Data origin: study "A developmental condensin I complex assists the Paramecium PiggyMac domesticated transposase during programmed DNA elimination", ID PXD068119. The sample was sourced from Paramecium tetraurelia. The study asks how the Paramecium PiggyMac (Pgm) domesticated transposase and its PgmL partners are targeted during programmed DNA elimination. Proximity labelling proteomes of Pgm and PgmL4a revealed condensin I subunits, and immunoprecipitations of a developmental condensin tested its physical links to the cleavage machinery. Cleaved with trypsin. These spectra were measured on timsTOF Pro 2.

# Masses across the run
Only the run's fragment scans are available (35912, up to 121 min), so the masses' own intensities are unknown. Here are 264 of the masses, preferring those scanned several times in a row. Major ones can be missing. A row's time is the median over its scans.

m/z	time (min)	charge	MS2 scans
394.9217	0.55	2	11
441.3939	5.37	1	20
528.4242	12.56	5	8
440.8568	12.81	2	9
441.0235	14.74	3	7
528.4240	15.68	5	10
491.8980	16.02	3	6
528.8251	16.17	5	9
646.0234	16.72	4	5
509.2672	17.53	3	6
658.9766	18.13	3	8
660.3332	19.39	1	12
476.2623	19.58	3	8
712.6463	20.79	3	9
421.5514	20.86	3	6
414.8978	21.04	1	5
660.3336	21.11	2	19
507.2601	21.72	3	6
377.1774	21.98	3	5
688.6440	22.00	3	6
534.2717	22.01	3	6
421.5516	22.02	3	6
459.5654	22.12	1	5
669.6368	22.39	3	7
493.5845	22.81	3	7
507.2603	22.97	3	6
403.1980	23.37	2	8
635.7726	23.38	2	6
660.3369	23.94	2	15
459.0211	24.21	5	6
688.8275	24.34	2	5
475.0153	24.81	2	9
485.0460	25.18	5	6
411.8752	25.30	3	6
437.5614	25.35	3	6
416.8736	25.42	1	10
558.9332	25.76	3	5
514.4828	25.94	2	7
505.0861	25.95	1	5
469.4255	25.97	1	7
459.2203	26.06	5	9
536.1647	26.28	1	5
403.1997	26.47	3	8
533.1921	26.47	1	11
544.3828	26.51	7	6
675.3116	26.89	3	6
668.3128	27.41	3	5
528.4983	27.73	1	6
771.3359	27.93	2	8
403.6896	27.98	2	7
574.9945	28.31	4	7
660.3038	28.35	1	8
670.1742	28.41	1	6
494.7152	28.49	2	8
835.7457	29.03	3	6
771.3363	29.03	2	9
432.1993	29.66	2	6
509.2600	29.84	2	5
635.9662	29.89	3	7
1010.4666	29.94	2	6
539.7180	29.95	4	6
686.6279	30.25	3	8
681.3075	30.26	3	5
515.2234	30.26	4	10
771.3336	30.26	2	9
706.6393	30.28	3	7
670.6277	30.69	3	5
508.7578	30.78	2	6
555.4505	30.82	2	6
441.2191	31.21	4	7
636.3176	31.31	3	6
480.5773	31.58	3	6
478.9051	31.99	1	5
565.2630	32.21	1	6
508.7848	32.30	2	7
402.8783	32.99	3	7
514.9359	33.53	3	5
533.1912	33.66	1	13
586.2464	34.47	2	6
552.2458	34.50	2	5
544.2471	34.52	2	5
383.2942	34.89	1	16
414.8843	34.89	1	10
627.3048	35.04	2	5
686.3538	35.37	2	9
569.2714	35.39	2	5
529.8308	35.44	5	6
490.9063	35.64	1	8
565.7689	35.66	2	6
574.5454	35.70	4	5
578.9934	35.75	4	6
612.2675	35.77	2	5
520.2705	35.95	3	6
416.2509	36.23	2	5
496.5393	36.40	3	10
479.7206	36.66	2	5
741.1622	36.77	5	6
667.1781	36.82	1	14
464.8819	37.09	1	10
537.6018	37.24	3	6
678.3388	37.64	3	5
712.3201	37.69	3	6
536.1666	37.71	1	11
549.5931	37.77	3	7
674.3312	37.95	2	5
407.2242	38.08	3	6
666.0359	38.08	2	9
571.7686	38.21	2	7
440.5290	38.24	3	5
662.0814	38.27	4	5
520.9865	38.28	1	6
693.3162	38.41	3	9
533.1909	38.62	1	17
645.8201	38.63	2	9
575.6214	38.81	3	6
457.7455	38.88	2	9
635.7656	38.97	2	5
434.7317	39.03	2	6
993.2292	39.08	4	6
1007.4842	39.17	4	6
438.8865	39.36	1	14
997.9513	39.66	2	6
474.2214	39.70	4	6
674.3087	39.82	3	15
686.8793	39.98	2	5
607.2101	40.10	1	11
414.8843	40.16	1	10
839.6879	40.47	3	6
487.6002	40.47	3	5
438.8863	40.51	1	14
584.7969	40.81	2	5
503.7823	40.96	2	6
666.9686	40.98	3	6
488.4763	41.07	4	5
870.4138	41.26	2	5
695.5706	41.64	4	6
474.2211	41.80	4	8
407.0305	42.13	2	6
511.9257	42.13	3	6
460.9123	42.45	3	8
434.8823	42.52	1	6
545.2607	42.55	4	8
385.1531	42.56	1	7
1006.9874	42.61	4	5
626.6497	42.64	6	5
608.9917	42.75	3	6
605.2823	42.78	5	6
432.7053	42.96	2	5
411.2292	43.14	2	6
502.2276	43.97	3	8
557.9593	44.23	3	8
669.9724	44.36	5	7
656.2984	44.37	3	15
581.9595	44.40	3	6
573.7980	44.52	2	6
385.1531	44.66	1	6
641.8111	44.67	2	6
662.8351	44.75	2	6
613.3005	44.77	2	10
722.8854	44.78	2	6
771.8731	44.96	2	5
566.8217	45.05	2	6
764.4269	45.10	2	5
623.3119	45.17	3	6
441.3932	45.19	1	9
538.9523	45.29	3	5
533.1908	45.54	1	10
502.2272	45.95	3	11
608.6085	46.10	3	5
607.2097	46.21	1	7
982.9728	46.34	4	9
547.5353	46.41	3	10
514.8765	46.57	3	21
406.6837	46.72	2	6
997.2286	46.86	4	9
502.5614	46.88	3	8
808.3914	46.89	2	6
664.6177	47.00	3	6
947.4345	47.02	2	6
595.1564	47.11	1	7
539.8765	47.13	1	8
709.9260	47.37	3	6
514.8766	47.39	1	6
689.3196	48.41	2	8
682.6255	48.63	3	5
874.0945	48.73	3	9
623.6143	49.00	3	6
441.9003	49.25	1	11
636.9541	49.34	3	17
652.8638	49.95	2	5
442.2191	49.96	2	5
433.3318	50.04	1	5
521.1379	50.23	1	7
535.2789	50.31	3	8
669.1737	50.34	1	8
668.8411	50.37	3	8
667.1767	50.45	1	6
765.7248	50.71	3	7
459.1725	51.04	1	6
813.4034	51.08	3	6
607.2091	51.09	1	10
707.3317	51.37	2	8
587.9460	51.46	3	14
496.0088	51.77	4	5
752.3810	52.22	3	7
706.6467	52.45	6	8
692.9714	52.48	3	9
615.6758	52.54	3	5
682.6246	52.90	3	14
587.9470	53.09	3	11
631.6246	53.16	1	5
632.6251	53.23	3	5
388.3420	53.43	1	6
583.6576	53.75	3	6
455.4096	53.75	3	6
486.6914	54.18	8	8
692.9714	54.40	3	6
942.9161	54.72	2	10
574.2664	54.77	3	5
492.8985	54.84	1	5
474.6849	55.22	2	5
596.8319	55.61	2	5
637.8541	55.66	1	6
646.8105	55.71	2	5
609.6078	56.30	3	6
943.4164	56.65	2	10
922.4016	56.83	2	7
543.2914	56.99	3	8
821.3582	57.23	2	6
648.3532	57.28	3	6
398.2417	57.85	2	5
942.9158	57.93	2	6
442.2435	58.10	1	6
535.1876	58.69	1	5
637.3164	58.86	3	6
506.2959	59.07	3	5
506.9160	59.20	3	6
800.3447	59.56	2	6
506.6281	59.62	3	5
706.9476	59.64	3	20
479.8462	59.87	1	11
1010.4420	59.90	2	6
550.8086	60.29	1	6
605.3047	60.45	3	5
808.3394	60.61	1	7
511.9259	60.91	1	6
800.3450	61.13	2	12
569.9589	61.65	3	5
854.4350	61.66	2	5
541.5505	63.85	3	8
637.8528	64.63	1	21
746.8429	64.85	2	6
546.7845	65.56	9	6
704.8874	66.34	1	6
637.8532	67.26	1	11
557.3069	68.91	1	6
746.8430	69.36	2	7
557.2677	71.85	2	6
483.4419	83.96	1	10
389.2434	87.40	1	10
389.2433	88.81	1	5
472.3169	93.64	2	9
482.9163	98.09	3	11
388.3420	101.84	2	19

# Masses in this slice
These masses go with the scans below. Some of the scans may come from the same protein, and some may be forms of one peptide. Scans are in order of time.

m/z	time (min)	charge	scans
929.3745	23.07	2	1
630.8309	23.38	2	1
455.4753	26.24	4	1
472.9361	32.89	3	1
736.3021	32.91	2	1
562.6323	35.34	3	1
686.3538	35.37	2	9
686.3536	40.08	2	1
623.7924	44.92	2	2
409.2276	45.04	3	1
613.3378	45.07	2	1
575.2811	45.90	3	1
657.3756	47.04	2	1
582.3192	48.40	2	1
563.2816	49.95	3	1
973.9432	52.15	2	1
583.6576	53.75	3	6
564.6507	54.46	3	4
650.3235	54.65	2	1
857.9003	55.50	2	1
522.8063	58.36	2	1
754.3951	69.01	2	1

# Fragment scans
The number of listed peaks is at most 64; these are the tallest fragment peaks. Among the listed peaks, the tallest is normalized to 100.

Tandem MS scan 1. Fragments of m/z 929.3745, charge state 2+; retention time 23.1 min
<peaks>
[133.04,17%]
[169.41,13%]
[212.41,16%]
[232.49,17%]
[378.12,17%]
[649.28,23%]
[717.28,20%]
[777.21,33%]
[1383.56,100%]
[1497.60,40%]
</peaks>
Fragment ions:
m/z 133.04: a1
m/z 1383.56: y13
m/z 1497.60: y14
Call: C[+57.0215]SINPAGTC[+57.0215]ETTGDC[+57.0215]SK, probability 0.60; alternatively something unlisted, probability 0.40

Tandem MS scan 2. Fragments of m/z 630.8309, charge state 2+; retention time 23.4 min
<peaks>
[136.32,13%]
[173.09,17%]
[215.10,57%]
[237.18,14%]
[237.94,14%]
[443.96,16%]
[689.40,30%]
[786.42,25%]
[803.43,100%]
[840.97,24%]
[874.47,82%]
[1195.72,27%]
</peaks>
Fragment ions:
m/z 173.09: int(AT)
m/z 215.10: b2
m/z 689.40: y6
m/z 786.42: y7-NH3
m/z 803.43: y7
m/z 874.47: y8
Call: VDATANTQLATR, probability 0.90

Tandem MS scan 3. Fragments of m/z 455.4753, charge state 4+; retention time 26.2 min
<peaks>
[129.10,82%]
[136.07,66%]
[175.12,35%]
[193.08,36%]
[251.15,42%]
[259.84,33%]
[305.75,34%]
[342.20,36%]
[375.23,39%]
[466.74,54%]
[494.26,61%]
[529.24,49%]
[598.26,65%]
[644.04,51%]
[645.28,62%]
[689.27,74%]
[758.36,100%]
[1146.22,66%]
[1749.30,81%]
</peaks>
Fragment ions:
m/z 136.07: immonium Y
m/z 175.12: y1
m/z 251.15: b2
m/z 466.74: y8++
m/z 529.24: b4
m/z 689.27: b5
Call: IHDYC[+57.0215]VVSGEENIKR, probability 0.90

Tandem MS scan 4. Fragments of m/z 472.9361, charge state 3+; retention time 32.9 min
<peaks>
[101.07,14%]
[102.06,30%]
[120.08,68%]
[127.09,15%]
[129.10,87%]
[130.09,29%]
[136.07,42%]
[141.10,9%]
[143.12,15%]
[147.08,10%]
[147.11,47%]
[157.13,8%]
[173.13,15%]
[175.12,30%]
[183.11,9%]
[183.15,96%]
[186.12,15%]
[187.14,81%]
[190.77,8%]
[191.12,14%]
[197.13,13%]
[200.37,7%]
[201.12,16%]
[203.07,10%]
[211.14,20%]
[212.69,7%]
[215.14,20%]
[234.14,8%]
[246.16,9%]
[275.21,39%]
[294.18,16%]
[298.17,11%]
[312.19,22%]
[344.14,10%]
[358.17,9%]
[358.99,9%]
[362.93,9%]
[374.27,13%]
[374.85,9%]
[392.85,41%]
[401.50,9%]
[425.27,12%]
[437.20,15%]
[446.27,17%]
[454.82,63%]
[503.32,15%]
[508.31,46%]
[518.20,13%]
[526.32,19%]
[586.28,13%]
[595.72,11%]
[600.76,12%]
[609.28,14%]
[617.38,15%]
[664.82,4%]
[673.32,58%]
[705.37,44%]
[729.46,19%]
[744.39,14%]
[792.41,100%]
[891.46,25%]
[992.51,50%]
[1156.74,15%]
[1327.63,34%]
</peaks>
Fragment ions:
m/z 102.06: immonium E
m/z 129.10: y1-H2O
m/z 130.09: y1-NH3
m/z 147.11: y1
m/z 183.15: a2
m/z 211.14: b2
m/z 275.21: y2
m/z 294.18: b3-H2O
m/z 312.19: b3
m/z 344.14: int(DEV)
m/z 374.27: y3
m/z 425.27: b4
m/z 503.32: y4
m/z 508.31: b5-H2O
m/z 526.32: b5
m/z 705.37: y6
m/z 792.41: y7
m/z 992.51: y9
Call: PITITVSSDEVKK, probability 0.99

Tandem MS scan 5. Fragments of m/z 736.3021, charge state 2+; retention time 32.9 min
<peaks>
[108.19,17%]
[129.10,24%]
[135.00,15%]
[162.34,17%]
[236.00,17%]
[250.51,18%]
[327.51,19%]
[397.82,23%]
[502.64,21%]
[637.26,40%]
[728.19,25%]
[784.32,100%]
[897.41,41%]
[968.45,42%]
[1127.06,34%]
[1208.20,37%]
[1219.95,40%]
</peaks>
Fragment ions:
m/z 129.10: y1-H2O
m/z 637.26: y5
m/z 784.32: y6
m/z 897.41: y7
m/z 968.45: y8
Call: NNC[+57.0215]DALFSNC[+57.0215]EK, probability 0.90

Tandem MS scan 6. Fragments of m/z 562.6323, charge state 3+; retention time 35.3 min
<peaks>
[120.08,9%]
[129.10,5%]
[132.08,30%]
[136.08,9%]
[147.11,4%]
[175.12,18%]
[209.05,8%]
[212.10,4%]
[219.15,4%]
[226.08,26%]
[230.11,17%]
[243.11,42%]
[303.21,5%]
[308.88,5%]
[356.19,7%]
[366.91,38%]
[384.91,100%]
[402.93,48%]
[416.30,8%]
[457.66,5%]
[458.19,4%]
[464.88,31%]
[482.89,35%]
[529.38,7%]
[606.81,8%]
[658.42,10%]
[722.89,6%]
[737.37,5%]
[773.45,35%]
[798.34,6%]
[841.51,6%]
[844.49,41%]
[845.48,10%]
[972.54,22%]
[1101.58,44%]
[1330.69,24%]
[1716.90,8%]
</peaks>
Fragment ions:
m/z 175.12: y1
m/z 212.10: int(TQ-H2O)
m/z 226.08: b2-NH3
m/z 230.11: int(TQ)
m/z 243.11: b2
m/z 303.21: y2
m/z 356.19: b3
m/z 416.30: y3
m/z 529.38: y4
m/z 606.81: y10-NH3++
m/z 658.42: y5
m/z 773.45: y6
m/z 844.49: y7
m/z 972.54: y8
m/z 1101.58: y9
m/z 1330.69: y11
Call: NQITQEQADELIKR, probability 0.99

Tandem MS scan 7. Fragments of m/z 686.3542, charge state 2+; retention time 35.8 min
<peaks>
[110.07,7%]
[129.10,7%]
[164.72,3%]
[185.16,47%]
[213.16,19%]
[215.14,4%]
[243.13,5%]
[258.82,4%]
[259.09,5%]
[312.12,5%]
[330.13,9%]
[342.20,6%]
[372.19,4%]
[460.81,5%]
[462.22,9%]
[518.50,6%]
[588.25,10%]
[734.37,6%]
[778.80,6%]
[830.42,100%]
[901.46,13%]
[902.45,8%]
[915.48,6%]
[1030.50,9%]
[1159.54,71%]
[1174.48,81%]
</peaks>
Fragment ions:
m/z 129.10: y1-H2O
m/z 185.16: a2
m/z 213.16: b2
m/z 215.14: int(IE-CO)
m/z 243.13: int(IE)
m/z 259.09: int(EE)
m/z 312.12: int(EEA-H2O)
m/z 330.13: int(EEA)
m/z 342.20: b3
m/z 462.22: y3
m/z 830.42: y7
m/z 901.46: y8
m/z 1030.50: y9
m/z 1159.54: y10
Call: VIEEAPSALEE[+57.0215]K, probability 0.20; alternatively VIEEAPSALE[+57.0215]EK, probability 0.20; alternatively something unlisted, probability 0.60
These differ only in where the modification sits.

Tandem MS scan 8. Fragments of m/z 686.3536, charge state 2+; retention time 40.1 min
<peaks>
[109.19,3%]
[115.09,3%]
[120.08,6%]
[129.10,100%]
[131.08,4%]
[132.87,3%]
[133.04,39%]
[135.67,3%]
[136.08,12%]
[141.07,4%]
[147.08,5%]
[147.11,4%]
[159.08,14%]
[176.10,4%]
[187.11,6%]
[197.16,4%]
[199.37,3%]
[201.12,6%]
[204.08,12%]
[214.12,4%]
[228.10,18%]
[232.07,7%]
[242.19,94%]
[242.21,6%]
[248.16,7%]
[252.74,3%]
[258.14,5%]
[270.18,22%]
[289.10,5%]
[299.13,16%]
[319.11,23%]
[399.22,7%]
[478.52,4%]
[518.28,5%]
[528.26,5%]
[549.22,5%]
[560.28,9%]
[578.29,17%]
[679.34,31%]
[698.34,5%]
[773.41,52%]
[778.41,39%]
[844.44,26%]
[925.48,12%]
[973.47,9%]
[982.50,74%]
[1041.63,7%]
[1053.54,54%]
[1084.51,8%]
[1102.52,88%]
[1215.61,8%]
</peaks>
Fragment ions:
m/z 129.10: a1
m/z 131.08: int(SA-CO)
m/z 141.07: int(SA-H2O)
m/z 147.11: y1
m/z 159.08: int(SA)
m/z 242.19: a2
m/z 258.14: y2-H2O
m/z 270.18: b2
m/z 399.22: b3
m/z 518.28: y4
m/z 528.26: b4
m/z 773.41: y7
m/z 844.44: y8
m/z 973.47: y9
m/z 1084.51: y10-H2O
m/z 1102.52: y10
m/z 1215.61: y11
Call: [+57.0215]-VIEEAPSALEEK, probability 0.75; alternatively something unlisted, probability 0.25

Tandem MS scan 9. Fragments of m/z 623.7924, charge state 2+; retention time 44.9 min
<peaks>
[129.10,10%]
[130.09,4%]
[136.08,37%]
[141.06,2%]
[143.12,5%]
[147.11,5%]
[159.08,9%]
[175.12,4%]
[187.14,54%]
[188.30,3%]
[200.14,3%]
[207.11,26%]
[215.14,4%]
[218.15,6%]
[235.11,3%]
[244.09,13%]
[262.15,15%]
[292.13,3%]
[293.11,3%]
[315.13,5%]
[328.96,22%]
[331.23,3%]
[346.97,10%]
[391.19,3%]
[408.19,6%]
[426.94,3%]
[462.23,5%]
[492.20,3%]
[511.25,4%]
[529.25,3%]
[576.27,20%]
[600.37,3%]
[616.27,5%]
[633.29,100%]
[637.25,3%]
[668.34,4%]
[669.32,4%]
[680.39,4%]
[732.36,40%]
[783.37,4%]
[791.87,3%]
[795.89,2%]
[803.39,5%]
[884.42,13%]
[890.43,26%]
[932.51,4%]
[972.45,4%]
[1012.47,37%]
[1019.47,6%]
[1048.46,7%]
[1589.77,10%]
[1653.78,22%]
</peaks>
Fragment ions:
m/z 129.10: y1-H2O
m/z 130.09: y1-NH3
m/z 136.08: immonium Y
m/z 147.11: y1
m/z 207.11: a2
m/z 235.11: b2
m/z 292.13: b3
m/z 408.19: y3
m/z 668.34: y5
m/z 783.37: y6
m/z 884.42: y7
m/z 1012.47: y9
Call: AYGATDFIC[+57.0215]TK, probability 0.99

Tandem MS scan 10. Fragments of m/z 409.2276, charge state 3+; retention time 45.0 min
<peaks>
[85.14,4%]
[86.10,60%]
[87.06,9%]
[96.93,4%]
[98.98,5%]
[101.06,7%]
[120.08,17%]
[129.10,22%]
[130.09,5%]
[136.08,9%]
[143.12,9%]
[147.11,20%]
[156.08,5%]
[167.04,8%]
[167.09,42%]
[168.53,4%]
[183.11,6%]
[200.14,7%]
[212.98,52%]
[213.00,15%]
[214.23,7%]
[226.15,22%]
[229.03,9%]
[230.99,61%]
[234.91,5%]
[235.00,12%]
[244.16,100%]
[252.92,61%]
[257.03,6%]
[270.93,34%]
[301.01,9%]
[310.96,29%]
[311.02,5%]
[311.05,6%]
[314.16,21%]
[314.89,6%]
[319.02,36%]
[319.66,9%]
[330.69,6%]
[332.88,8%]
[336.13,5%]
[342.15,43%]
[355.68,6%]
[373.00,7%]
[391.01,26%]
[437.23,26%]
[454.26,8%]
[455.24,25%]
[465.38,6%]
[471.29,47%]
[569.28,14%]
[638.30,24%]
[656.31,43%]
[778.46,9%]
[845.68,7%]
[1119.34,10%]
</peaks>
Fragment ions:
m/z 86.10: immonium L/I
m/z 87.06: immonium N
m/z 120.08: immonium F
m/z 129.10: y1-H2O
m/z 130.09: y1-NH3
m/z 147.11: y1
m/z 167.09: a1
m/z 226.15: y2-H2O
m/z 244.16: y2
m/z 314.16: a2
m/z 319.66: b5-H2O++
m/z 342.15: b2
m/z 437.23: b3-H2O
m/z 454.26: y4-NH3
m/z 455.24: b3
m/z 471.29: y4
m/z 569.28: b4
m/z 638.30: b5-H2O
m/z 656.31: b5
Call: H[+57.0215]FLNSVNLPK, probability 0.65; alternatively [+57.0215]-HFLNSVNLPK, probability 0.10; alternatively something unlisted, probability 0.25
These differ only in where the modification sits.

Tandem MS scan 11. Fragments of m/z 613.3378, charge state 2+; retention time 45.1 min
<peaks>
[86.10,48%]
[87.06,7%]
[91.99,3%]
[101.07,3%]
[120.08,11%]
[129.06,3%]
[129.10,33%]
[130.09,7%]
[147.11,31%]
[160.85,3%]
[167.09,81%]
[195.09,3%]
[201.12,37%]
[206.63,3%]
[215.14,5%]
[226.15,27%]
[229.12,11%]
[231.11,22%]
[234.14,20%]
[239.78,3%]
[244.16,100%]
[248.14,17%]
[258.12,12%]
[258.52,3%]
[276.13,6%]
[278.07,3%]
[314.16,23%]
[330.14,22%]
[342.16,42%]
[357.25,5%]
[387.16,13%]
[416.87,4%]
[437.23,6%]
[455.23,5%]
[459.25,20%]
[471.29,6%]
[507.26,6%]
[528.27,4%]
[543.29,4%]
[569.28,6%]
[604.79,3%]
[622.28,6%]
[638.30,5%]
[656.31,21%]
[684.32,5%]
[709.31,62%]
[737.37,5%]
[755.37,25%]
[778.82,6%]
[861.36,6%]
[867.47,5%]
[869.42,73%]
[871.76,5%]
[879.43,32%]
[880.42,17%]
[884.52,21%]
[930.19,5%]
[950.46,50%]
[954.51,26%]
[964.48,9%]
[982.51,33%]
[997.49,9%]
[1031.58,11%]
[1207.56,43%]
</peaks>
Fragment ions:
m/z 86.10: immonium L/I
m/z 87.06: immonium N
m/z 120.08: immonium F
m/z 129.10: y1-H2O
m/z 130.09: y1-NH3
m/z 147.11: y1
m/z 167.09: a1
m/z 226.15: y2-H2O
m/z 244.16: y2
m/z 314.16: a2
m/z 342.16: b2
m/z 357.25: y3
m/z 437.23: b3-H2O
m/z 455.23: b3
m/z 471.29: y4
m/z 569.28: b4
m/z 638.30: b5-H2O
m/z 656.31: b5
m/z 737.37: b6-H2O
m/z 869.42: b7
m/z 884.52: y8
m/z 954.51: a8
m/z 964.48: b8-H2O
m/z 982.51: b8
m/z 1031.58: y9
Call: H[+57.0215]FLNSVNLPK, probability 0.85; alternatively something unlisted, probability 0.15

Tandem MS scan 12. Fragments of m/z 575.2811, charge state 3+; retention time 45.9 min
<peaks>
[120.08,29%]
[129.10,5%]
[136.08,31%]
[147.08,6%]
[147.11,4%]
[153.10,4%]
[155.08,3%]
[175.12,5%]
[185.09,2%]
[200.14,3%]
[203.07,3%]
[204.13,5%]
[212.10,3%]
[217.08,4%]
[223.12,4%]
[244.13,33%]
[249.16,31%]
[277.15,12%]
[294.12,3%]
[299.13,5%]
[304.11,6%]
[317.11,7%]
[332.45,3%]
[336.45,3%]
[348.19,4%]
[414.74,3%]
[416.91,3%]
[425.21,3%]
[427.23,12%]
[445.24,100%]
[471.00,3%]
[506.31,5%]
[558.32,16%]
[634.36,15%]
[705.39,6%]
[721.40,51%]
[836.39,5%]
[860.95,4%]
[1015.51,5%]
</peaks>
Fragment ions:
m/z 120.08: immonium F
m/z 129.10: y1-H2O
m/z 136.08: immonium Y
m/z 147.11: y1
m/z 155.08: int(PG)
m/z 185.09: int(SP)
m/z 204.13: y2
m/z 212.10: int(PN)
m/z 217.08: int(SE)
m/z 223.12: y5++
m/z 249.16: a2
m/z 277.15: b2
m/z 299.13: int(SPN)
m/z 304.11: int(SES)
m/z 348.19: y4
m/z 427.23: y5-H2O
m/z 445.24: y5
m/z 558.32: y6
m/z 705.39: y7
Call: IYSESPNNNFLPGSGK, probability 0.90

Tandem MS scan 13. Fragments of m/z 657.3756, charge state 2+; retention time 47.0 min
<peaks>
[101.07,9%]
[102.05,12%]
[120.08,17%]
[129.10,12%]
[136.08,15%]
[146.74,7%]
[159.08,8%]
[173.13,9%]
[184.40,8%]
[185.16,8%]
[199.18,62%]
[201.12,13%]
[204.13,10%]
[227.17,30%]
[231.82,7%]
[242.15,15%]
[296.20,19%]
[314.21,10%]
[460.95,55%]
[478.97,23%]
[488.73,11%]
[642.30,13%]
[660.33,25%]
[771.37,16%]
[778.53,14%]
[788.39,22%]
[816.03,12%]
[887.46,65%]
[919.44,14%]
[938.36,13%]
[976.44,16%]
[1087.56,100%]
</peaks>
Fragment ions:
m/z 101.07: immonium Q
m/z 129.10: y1-H2O
m/z 173.13: int(IS-CO)
m/z 199.18: a2
m/z 201.12: int(IS)
m/z 204.13: y2
m/z 227.17: b2
m/z 296.20: b3-H2O
m/z 314.21: b3
m/z 660.33: y6
m/z 771.37: y7-NH3
m/z 788.39: y7
m/z 887.46: y8
m/z 1087.56: y10
Call: IISIVQGND[+57.0215]LGK, probability 0.70; alternatively something unlisted, probability 0.30

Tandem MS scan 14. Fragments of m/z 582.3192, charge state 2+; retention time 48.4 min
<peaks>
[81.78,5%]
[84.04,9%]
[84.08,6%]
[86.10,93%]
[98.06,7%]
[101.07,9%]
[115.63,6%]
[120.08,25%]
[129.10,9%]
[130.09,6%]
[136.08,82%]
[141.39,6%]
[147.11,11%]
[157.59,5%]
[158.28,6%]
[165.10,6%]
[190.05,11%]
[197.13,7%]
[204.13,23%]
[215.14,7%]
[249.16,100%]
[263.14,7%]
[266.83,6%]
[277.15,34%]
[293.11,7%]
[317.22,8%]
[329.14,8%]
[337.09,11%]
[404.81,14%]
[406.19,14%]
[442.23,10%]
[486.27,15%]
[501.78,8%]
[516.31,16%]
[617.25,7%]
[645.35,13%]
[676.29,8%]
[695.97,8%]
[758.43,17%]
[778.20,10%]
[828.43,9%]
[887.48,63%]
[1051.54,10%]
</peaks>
Fragment ions:
m/z 84.04: immonium E-H2O
m/z 84.08: immonium K-NH3
m/z 86.10: immonium L/I
m/z 101.07: immonium Q
m/z 129.10: y1-H2O
m/z 130.09: y1-NH3
m/z 136.08: immonium Y
m/z 147.11: y1
m/z 204.13: y2
m/z 249.16: a2
m/z 277.15: b2
m/z 293.11: int(YE)
m/z 317.22: y3
m/z 329.14: int(EAQ)
m/z 406.19: b3
m/z 442.23: int(IEAQ)
m/z 516.31: y5
m/z 645.35: y6
m/z 758.43: y7
m/z 887.48: y8
Call: LYEIEAQLGK, probability 0.99

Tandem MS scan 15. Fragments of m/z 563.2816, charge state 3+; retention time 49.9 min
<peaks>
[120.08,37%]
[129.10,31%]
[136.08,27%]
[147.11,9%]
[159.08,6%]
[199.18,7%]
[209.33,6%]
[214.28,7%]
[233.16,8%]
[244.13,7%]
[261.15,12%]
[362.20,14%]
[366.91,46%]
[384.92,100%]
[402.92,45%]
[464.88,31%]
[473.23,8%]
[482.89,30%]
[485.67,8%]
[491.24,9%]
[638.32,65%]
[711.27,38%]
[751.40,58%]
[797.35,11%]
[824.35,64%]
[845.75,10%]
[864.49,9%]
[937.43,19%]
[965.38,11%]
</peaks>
Fragment ions:
m/z 120.08: immonium F
m/z 129.10: y1-H2O
m/z 147.11: y1
m/z 244.13: y2-NH3
m/z 261.15: y2
m/z 362.20: y3
m/z 473.23: y4-H2O
m/z 491.24: y4
m/z 638.32: y5
m/z 711.27: b6
m/z 751.40: y6
m/z 824.35: b7
m/z 864.49: y7
m/z 937.43: b8
Call: SQEHNN[+0.9840]LLIFETNK, probability 0.45; alternatively SQEHN[+0.9840]NLLIFETNK, probability 0.30; alternatively SQ[+0.9840]EHNNLLIFETNK, probability 0.20
These differ only in where the modification sits.

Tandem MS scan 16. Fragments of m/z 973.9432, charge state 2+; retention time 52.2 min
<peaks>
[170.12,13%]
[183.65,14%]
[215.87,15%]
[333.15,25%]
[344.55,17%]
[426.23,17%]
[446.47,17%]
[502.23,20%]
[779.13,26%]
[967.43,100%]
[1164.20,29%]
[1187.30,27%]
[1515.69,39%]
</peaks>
Fragment ions:
m/z 333.15: b3
m/z 502.23: b5-NH3
m/z 967.43: y9
m/z 1515.69: y14
Call: QGFVSTSC[+57.0215]LPYSGTEDAK, probability 0.60; alternatively something unlisted, probability 0.40

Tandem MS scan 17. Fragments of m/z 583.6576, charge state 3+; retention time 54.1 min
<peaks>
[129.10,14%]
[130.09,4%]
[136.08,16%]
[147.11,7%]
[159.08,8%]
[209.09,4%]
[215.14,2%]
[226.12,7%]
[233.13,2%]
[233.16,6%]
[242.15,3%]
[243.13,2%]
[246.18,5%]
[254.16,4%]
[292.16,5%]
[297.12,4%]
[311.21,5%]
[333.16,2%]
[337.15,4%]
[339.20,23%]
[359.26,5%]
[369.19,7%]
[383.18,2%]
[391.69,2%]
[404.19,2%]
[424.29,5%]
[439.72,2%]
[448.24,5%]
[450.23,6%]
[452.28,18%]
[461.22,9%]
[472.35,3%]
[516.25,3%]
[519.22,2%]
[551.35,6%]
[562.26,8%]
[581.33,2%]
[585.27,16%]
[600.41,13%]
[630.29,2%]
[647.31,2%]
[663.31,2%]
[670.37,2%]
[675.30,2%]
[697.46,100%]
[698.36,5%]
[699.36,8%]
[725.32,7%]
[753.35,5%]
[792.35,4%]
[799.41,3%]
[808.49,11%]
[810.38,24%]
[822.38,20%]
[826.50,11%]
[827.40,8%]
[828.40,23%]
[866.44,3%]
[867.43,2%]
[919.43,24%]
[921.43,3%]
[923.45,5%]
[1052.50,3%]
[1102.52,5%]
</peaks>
Fragment ions:
m/z 129.10: y1-H2O
m/z 130.09: y1-NH3
m/z 136.08: immonium Y
m/z 147.11: y1
m/z 215.14: int(IE-CO)
m/z 226.12: int(PGA)
m/z 242.15: int(GAL)
m/z 243.13: int(IE)
m/z 246.18: y2
m/z 292.16: b2
m/z 333.16: int(GQF)
m/z 339.20: int(PGAL)
m/z 359.26: y3
m/z 450.23: a3
m/z 452.28: int(PGALI)
m/z 472.35: y4
m/z 519.22: int(E[+57.0215]GQF)
m/z 551.35: int(PGALIV)
m/z 600.41: y6
m/z 663.31: b5
m/z 697.46: y7
m/z 808.49: y8-H2O
m/z 810.38: b6
m/z 826.50: y8
m/z 923.45: b7
m/z 1052.50: b8
Call: YKE[+57.0215]GQFIEPGALIVK, probability 0.65; alternatively [+57.0215]-YKEGQFIEPGALIVK, probability 0.05; alternatively something unlisted, probability 0.30
These differ only in where the modification sits.

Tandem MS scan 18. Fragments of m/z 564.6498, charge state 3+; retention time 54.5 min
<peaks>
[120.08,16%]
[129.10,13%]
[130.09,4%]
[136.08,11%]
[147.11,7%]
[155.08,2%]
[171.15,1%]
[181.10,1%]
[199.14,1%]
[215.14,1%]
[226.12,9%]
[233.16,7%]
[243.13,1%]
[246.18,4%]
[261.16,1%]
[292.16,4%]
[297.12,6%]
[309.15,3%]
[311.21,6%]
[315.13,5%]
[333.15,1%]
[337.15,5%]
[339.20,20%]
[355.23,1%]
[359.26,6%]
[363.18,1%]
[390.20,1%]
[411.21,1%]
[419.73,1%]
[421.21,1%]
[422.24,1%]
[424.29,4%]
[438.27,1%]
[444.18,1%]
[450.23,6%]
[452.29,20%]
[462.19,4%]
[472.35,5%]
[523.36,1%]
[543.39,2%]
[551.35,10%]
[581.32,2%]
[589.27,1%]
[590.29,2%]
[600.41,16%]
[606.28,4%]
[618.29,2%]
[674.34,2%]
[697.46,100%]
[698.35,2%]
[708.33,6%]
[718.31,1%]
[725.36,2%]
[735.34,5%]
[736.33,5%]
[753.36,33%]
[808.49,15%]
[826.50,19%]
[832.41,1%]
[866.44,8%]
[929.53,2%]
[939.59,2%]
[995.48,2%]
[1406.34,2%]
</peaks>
Fragment ions:
m/z 129.10: y1-H2O
m/z 130.09: y1-NH3
m/z 136.08: immonium Y
m/z 147.11: y1
m/z 155.08: int(PG)
m/z 215.14: int(IE-CO)
m/z 226.12: int(PGA)
m/z 233.16: int(FI-CO)
m/z 243.13: int(IE)
m/z 246.18: y2
m/z 261.16: int(FI)
m/z 292.16: b2
m/z 297.12: int(EGQ-H2O)
m/z 315.13: int(EGQ)
m/z 333.15: int(GQF)
m/z 339.20: int(PGAL)
m/z 355.23: int(GALI)
m/z 359.26: y3
m/z 390.20: int(FIE)
m/z 421.21: b3
m/z 452.29: int(PGALI)
m/z 462.19: int(EGQF)
m/z 472.35: y4
m/z 543.39: y5
m/z 551.35: int(PGALIV)
m/z 600.41: y6
m/z 606.28: b5
m/z 697.46: y7
m/z 725.36: a6
m/z 736.33: b6-NH3
m/z 753.36: b6
m/z 808.49: y8-H2O
m/z 826.50: y8
m/z 866.44: b7
m/z 939.59: y9
m/z 995.48: b8
Call: YKEGQFIEPGALIVK, probability 0.99

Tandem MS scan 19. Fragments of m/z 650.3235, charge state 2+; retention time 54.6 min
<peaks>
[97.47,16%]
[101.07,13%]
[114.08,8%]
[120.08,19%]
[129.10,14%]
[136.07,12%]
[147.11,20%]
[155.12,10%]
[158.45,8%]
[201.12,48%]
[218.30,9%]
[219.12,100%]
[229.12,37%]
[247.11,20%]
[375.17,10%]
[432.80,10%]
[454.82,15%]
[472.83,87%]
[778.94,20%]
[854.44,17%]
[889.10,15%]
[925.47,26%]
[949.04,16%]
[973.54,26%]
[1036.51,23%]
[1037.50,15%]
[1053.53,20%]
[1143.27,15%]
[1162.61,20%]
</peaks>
Fragment ions:
m/z 101.07: immonium Q
m/z 120.08: immonium F
m/z 129.10: y1-H2O
m/z 147.11: y1
m/z 219.12: a2
m/z 247.11: b2
m/z 375.17: b3
m/z 854.44: y7
m/z 925.47: y8
m/z 1036.51: y9-NH3
m/z 1053.53: y9
Call: M[+15.9949]VQAFENFGIK, probability 0.90

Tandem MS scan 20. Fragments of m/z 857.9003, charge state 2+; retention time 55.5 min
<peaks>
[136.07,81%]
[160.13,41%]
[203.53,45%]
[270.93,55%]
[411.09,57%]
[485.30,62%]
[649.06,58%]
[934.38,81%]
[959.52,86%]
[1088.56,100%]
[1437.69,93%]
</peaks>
Fragment ions:
m/z 136.07: immonium Y
m/z 959.52: y9
m/z 1088.56: y10
m/z 1437.69: y13
Call: YNDSFEGLNLQEASK, probability 0.60; alternatively something unlisted, probability 0.40

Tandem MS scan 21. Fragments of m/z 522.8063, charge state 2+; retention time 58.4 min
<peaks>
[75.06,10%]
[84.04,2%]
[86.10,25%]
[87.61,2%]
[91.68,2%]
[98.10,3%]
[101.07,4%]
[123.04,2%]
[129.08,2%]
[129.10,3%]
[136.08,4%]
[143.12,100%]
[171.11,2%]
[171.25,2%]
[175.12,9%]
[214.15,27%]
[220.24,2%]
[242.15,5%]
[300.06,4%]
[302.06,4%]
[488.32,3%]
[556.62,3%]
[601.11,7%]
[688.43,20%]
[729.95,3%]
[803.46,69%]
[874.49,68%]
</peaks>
Fragment ions:
m/z 84.04: immonium Q-NH3
m/z 86.10: immonium L/I
m/z 101.07: a1
m/z 175.12: y1
m/z 214.15: a2
m/z 242.15: b2
m/z 488.32: y4
m/z 688.43: y6
m/z 803.46: y7
Call: QLDISTVLR, probability 0.50; alternatively QLDISTVIR, probability 0.50
The sequence fits with Ile and with Leu.

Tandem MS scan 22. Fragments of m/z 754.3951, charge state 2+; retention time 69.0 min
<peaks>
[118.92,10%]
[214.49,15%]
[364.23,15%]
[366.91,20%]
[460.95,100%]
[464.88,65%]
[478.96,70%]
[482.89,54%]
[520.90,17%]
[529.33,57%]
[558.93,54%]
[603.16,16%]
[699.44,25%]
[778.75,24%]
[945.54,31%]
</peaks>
Fragment ions:
m/z 529.33: y5
m/z 699.44: y7
m/z 945.54: y9
Call: SGGDFVM[+15.9949]VGIPALTK, probability 0.60; alternatively something unlisted, probability 0.40

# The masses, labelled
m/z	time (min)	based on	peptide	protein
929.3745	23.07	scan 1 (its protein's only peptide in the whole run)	C[+57.0215]SINPAGTC[+57.0215]ETTGDC[+57.0215]SK (uncertain)	Mini antigen (A0EGM5), if the peptide is right (rests on one peptide)
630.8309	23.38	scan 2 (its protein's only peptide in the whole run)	VDATANTQLATR	protein disulfide-isomerase (A0CKH2) (rests on one peptide)
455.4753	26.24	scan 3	IHDYC[+57.0215]VVSGEENIKR	Peptidase C1A papain C-terminal domain-containing protein (A0CYS7)
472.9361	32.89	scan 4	PITITVSSDEVKK	Uncharacterized protein (A0D718)
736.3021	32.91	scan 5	NNC[+57.0215]DALFSNC[+57.0215]EK	Peptidase C1A papain C-terminal domain-containing protein (A0CYS7)
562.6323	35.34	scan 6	NQITQEQADELIKR	Phosphagen kinase C-terminal domain-containing protein (A0DI85)
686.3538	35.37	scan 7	VIEEAPSALEE[+57.0215]K (only a guess)	Uncharacterized protein (A0D718), if the peptide is right
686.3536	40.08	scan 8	[+57.0215]-VIEEAPSALEEK (uncertain)	Uncharacterized protein (A0D718), if the peptide is right
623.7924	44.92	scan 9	AYGATDFIC[+57.0215]TK	Enoyl reductase (ER) domain-containing protein (A0CTT6)
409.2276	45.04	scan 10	H[+57.0215]FLNSVNLPK (uncertain)	Uncharacterized protein (A0D718), if the peptide is right
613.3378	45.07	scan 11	H[+57.0215]FLNSVNLPK	Uncharacterized protein (A0D718)
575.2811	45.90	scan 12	IYSESPNNNFLPGSGK	Uncharacterized protein (A0D718)
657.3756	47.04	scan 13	IISIVQGND[+57.0215]LGK (uncertain)	Phosphagen kinase C-terminal domain-containing protein (A0DI85), if the peptide is right
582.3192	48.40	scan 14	LYEIEAQLGK	Phosphagen kinase C-terminal domain-containing protein (A0DI85)
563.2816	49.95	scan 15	SQEHNN[+0.9840]LLIFETNK (site uncertain)	Uncharacterized protein (A0D718)
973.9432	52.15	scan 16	QGFVSTSC[+57.0215]LPYSGTEDAK (uncertain)	Peptidase C1A papain C-terminal domain-containing protein (A0CYS7), if the peptide is right
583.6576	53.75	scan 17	YKE[+57.0215]GQFIEPGALIVK (uncertain)	Uncharacterized protein (A0D718), if the peptide is right
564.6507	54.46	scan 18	YKEGQFIEPGALIVK	Uncharacterized protein (A0D718)
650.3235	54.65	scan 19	M[+15.9949]VQAFENFGIK	Phosphagen kinase C-terminal domain-containing protein (A0DI85)
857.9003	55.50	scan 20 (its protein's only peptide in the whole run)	YNDSFEGLNLQEASK (uncertain)	Radial spoke head protein 9 homolog (A0BQR9), if the peptide is right (rests on one peptide)
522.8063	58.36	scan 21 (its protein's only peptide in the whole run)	QLDISTVLR (I or L uncertain)	Cyclin N-terminal domain-containing protein (A0CUD8) (rests on one peptide)
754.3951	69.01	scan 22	SGGDFVM[+15.9949]VGIPALTK (uncertain)	Enoyl reductase (ER) domain-containing protein (A0CTT6), if the peptide is right

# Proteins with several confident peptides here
- Scans 3 and 5: 2 peptides of Peptidase C1A papain C-terminal domain-containing protein (GSPATT00011545001, A0CYS7). These scans cover residues 230-241 and 244-258 of its 358 residues. Scan 16 may belong here too.
- Scans 4, 11, 12, 15 and 18: 5 peptides of Uncharacterized protein (GSPATT00001876001, A0D718). These scans cover residues 341-356, 471-480, 538-551, 573-585 and 649-663 of its 665 residues. Scans 7, 8, 10 and 17 may belong here too.
- Scans 6, 14 and 19: 3 peptides of Phosphagen kinase C-terminal domain-containing protein (GSPATT00017123001, A0DI85). These scans cover residues 167-177, 189-202 and 374-383 of its 388 residues. Scan 13 may belong here too.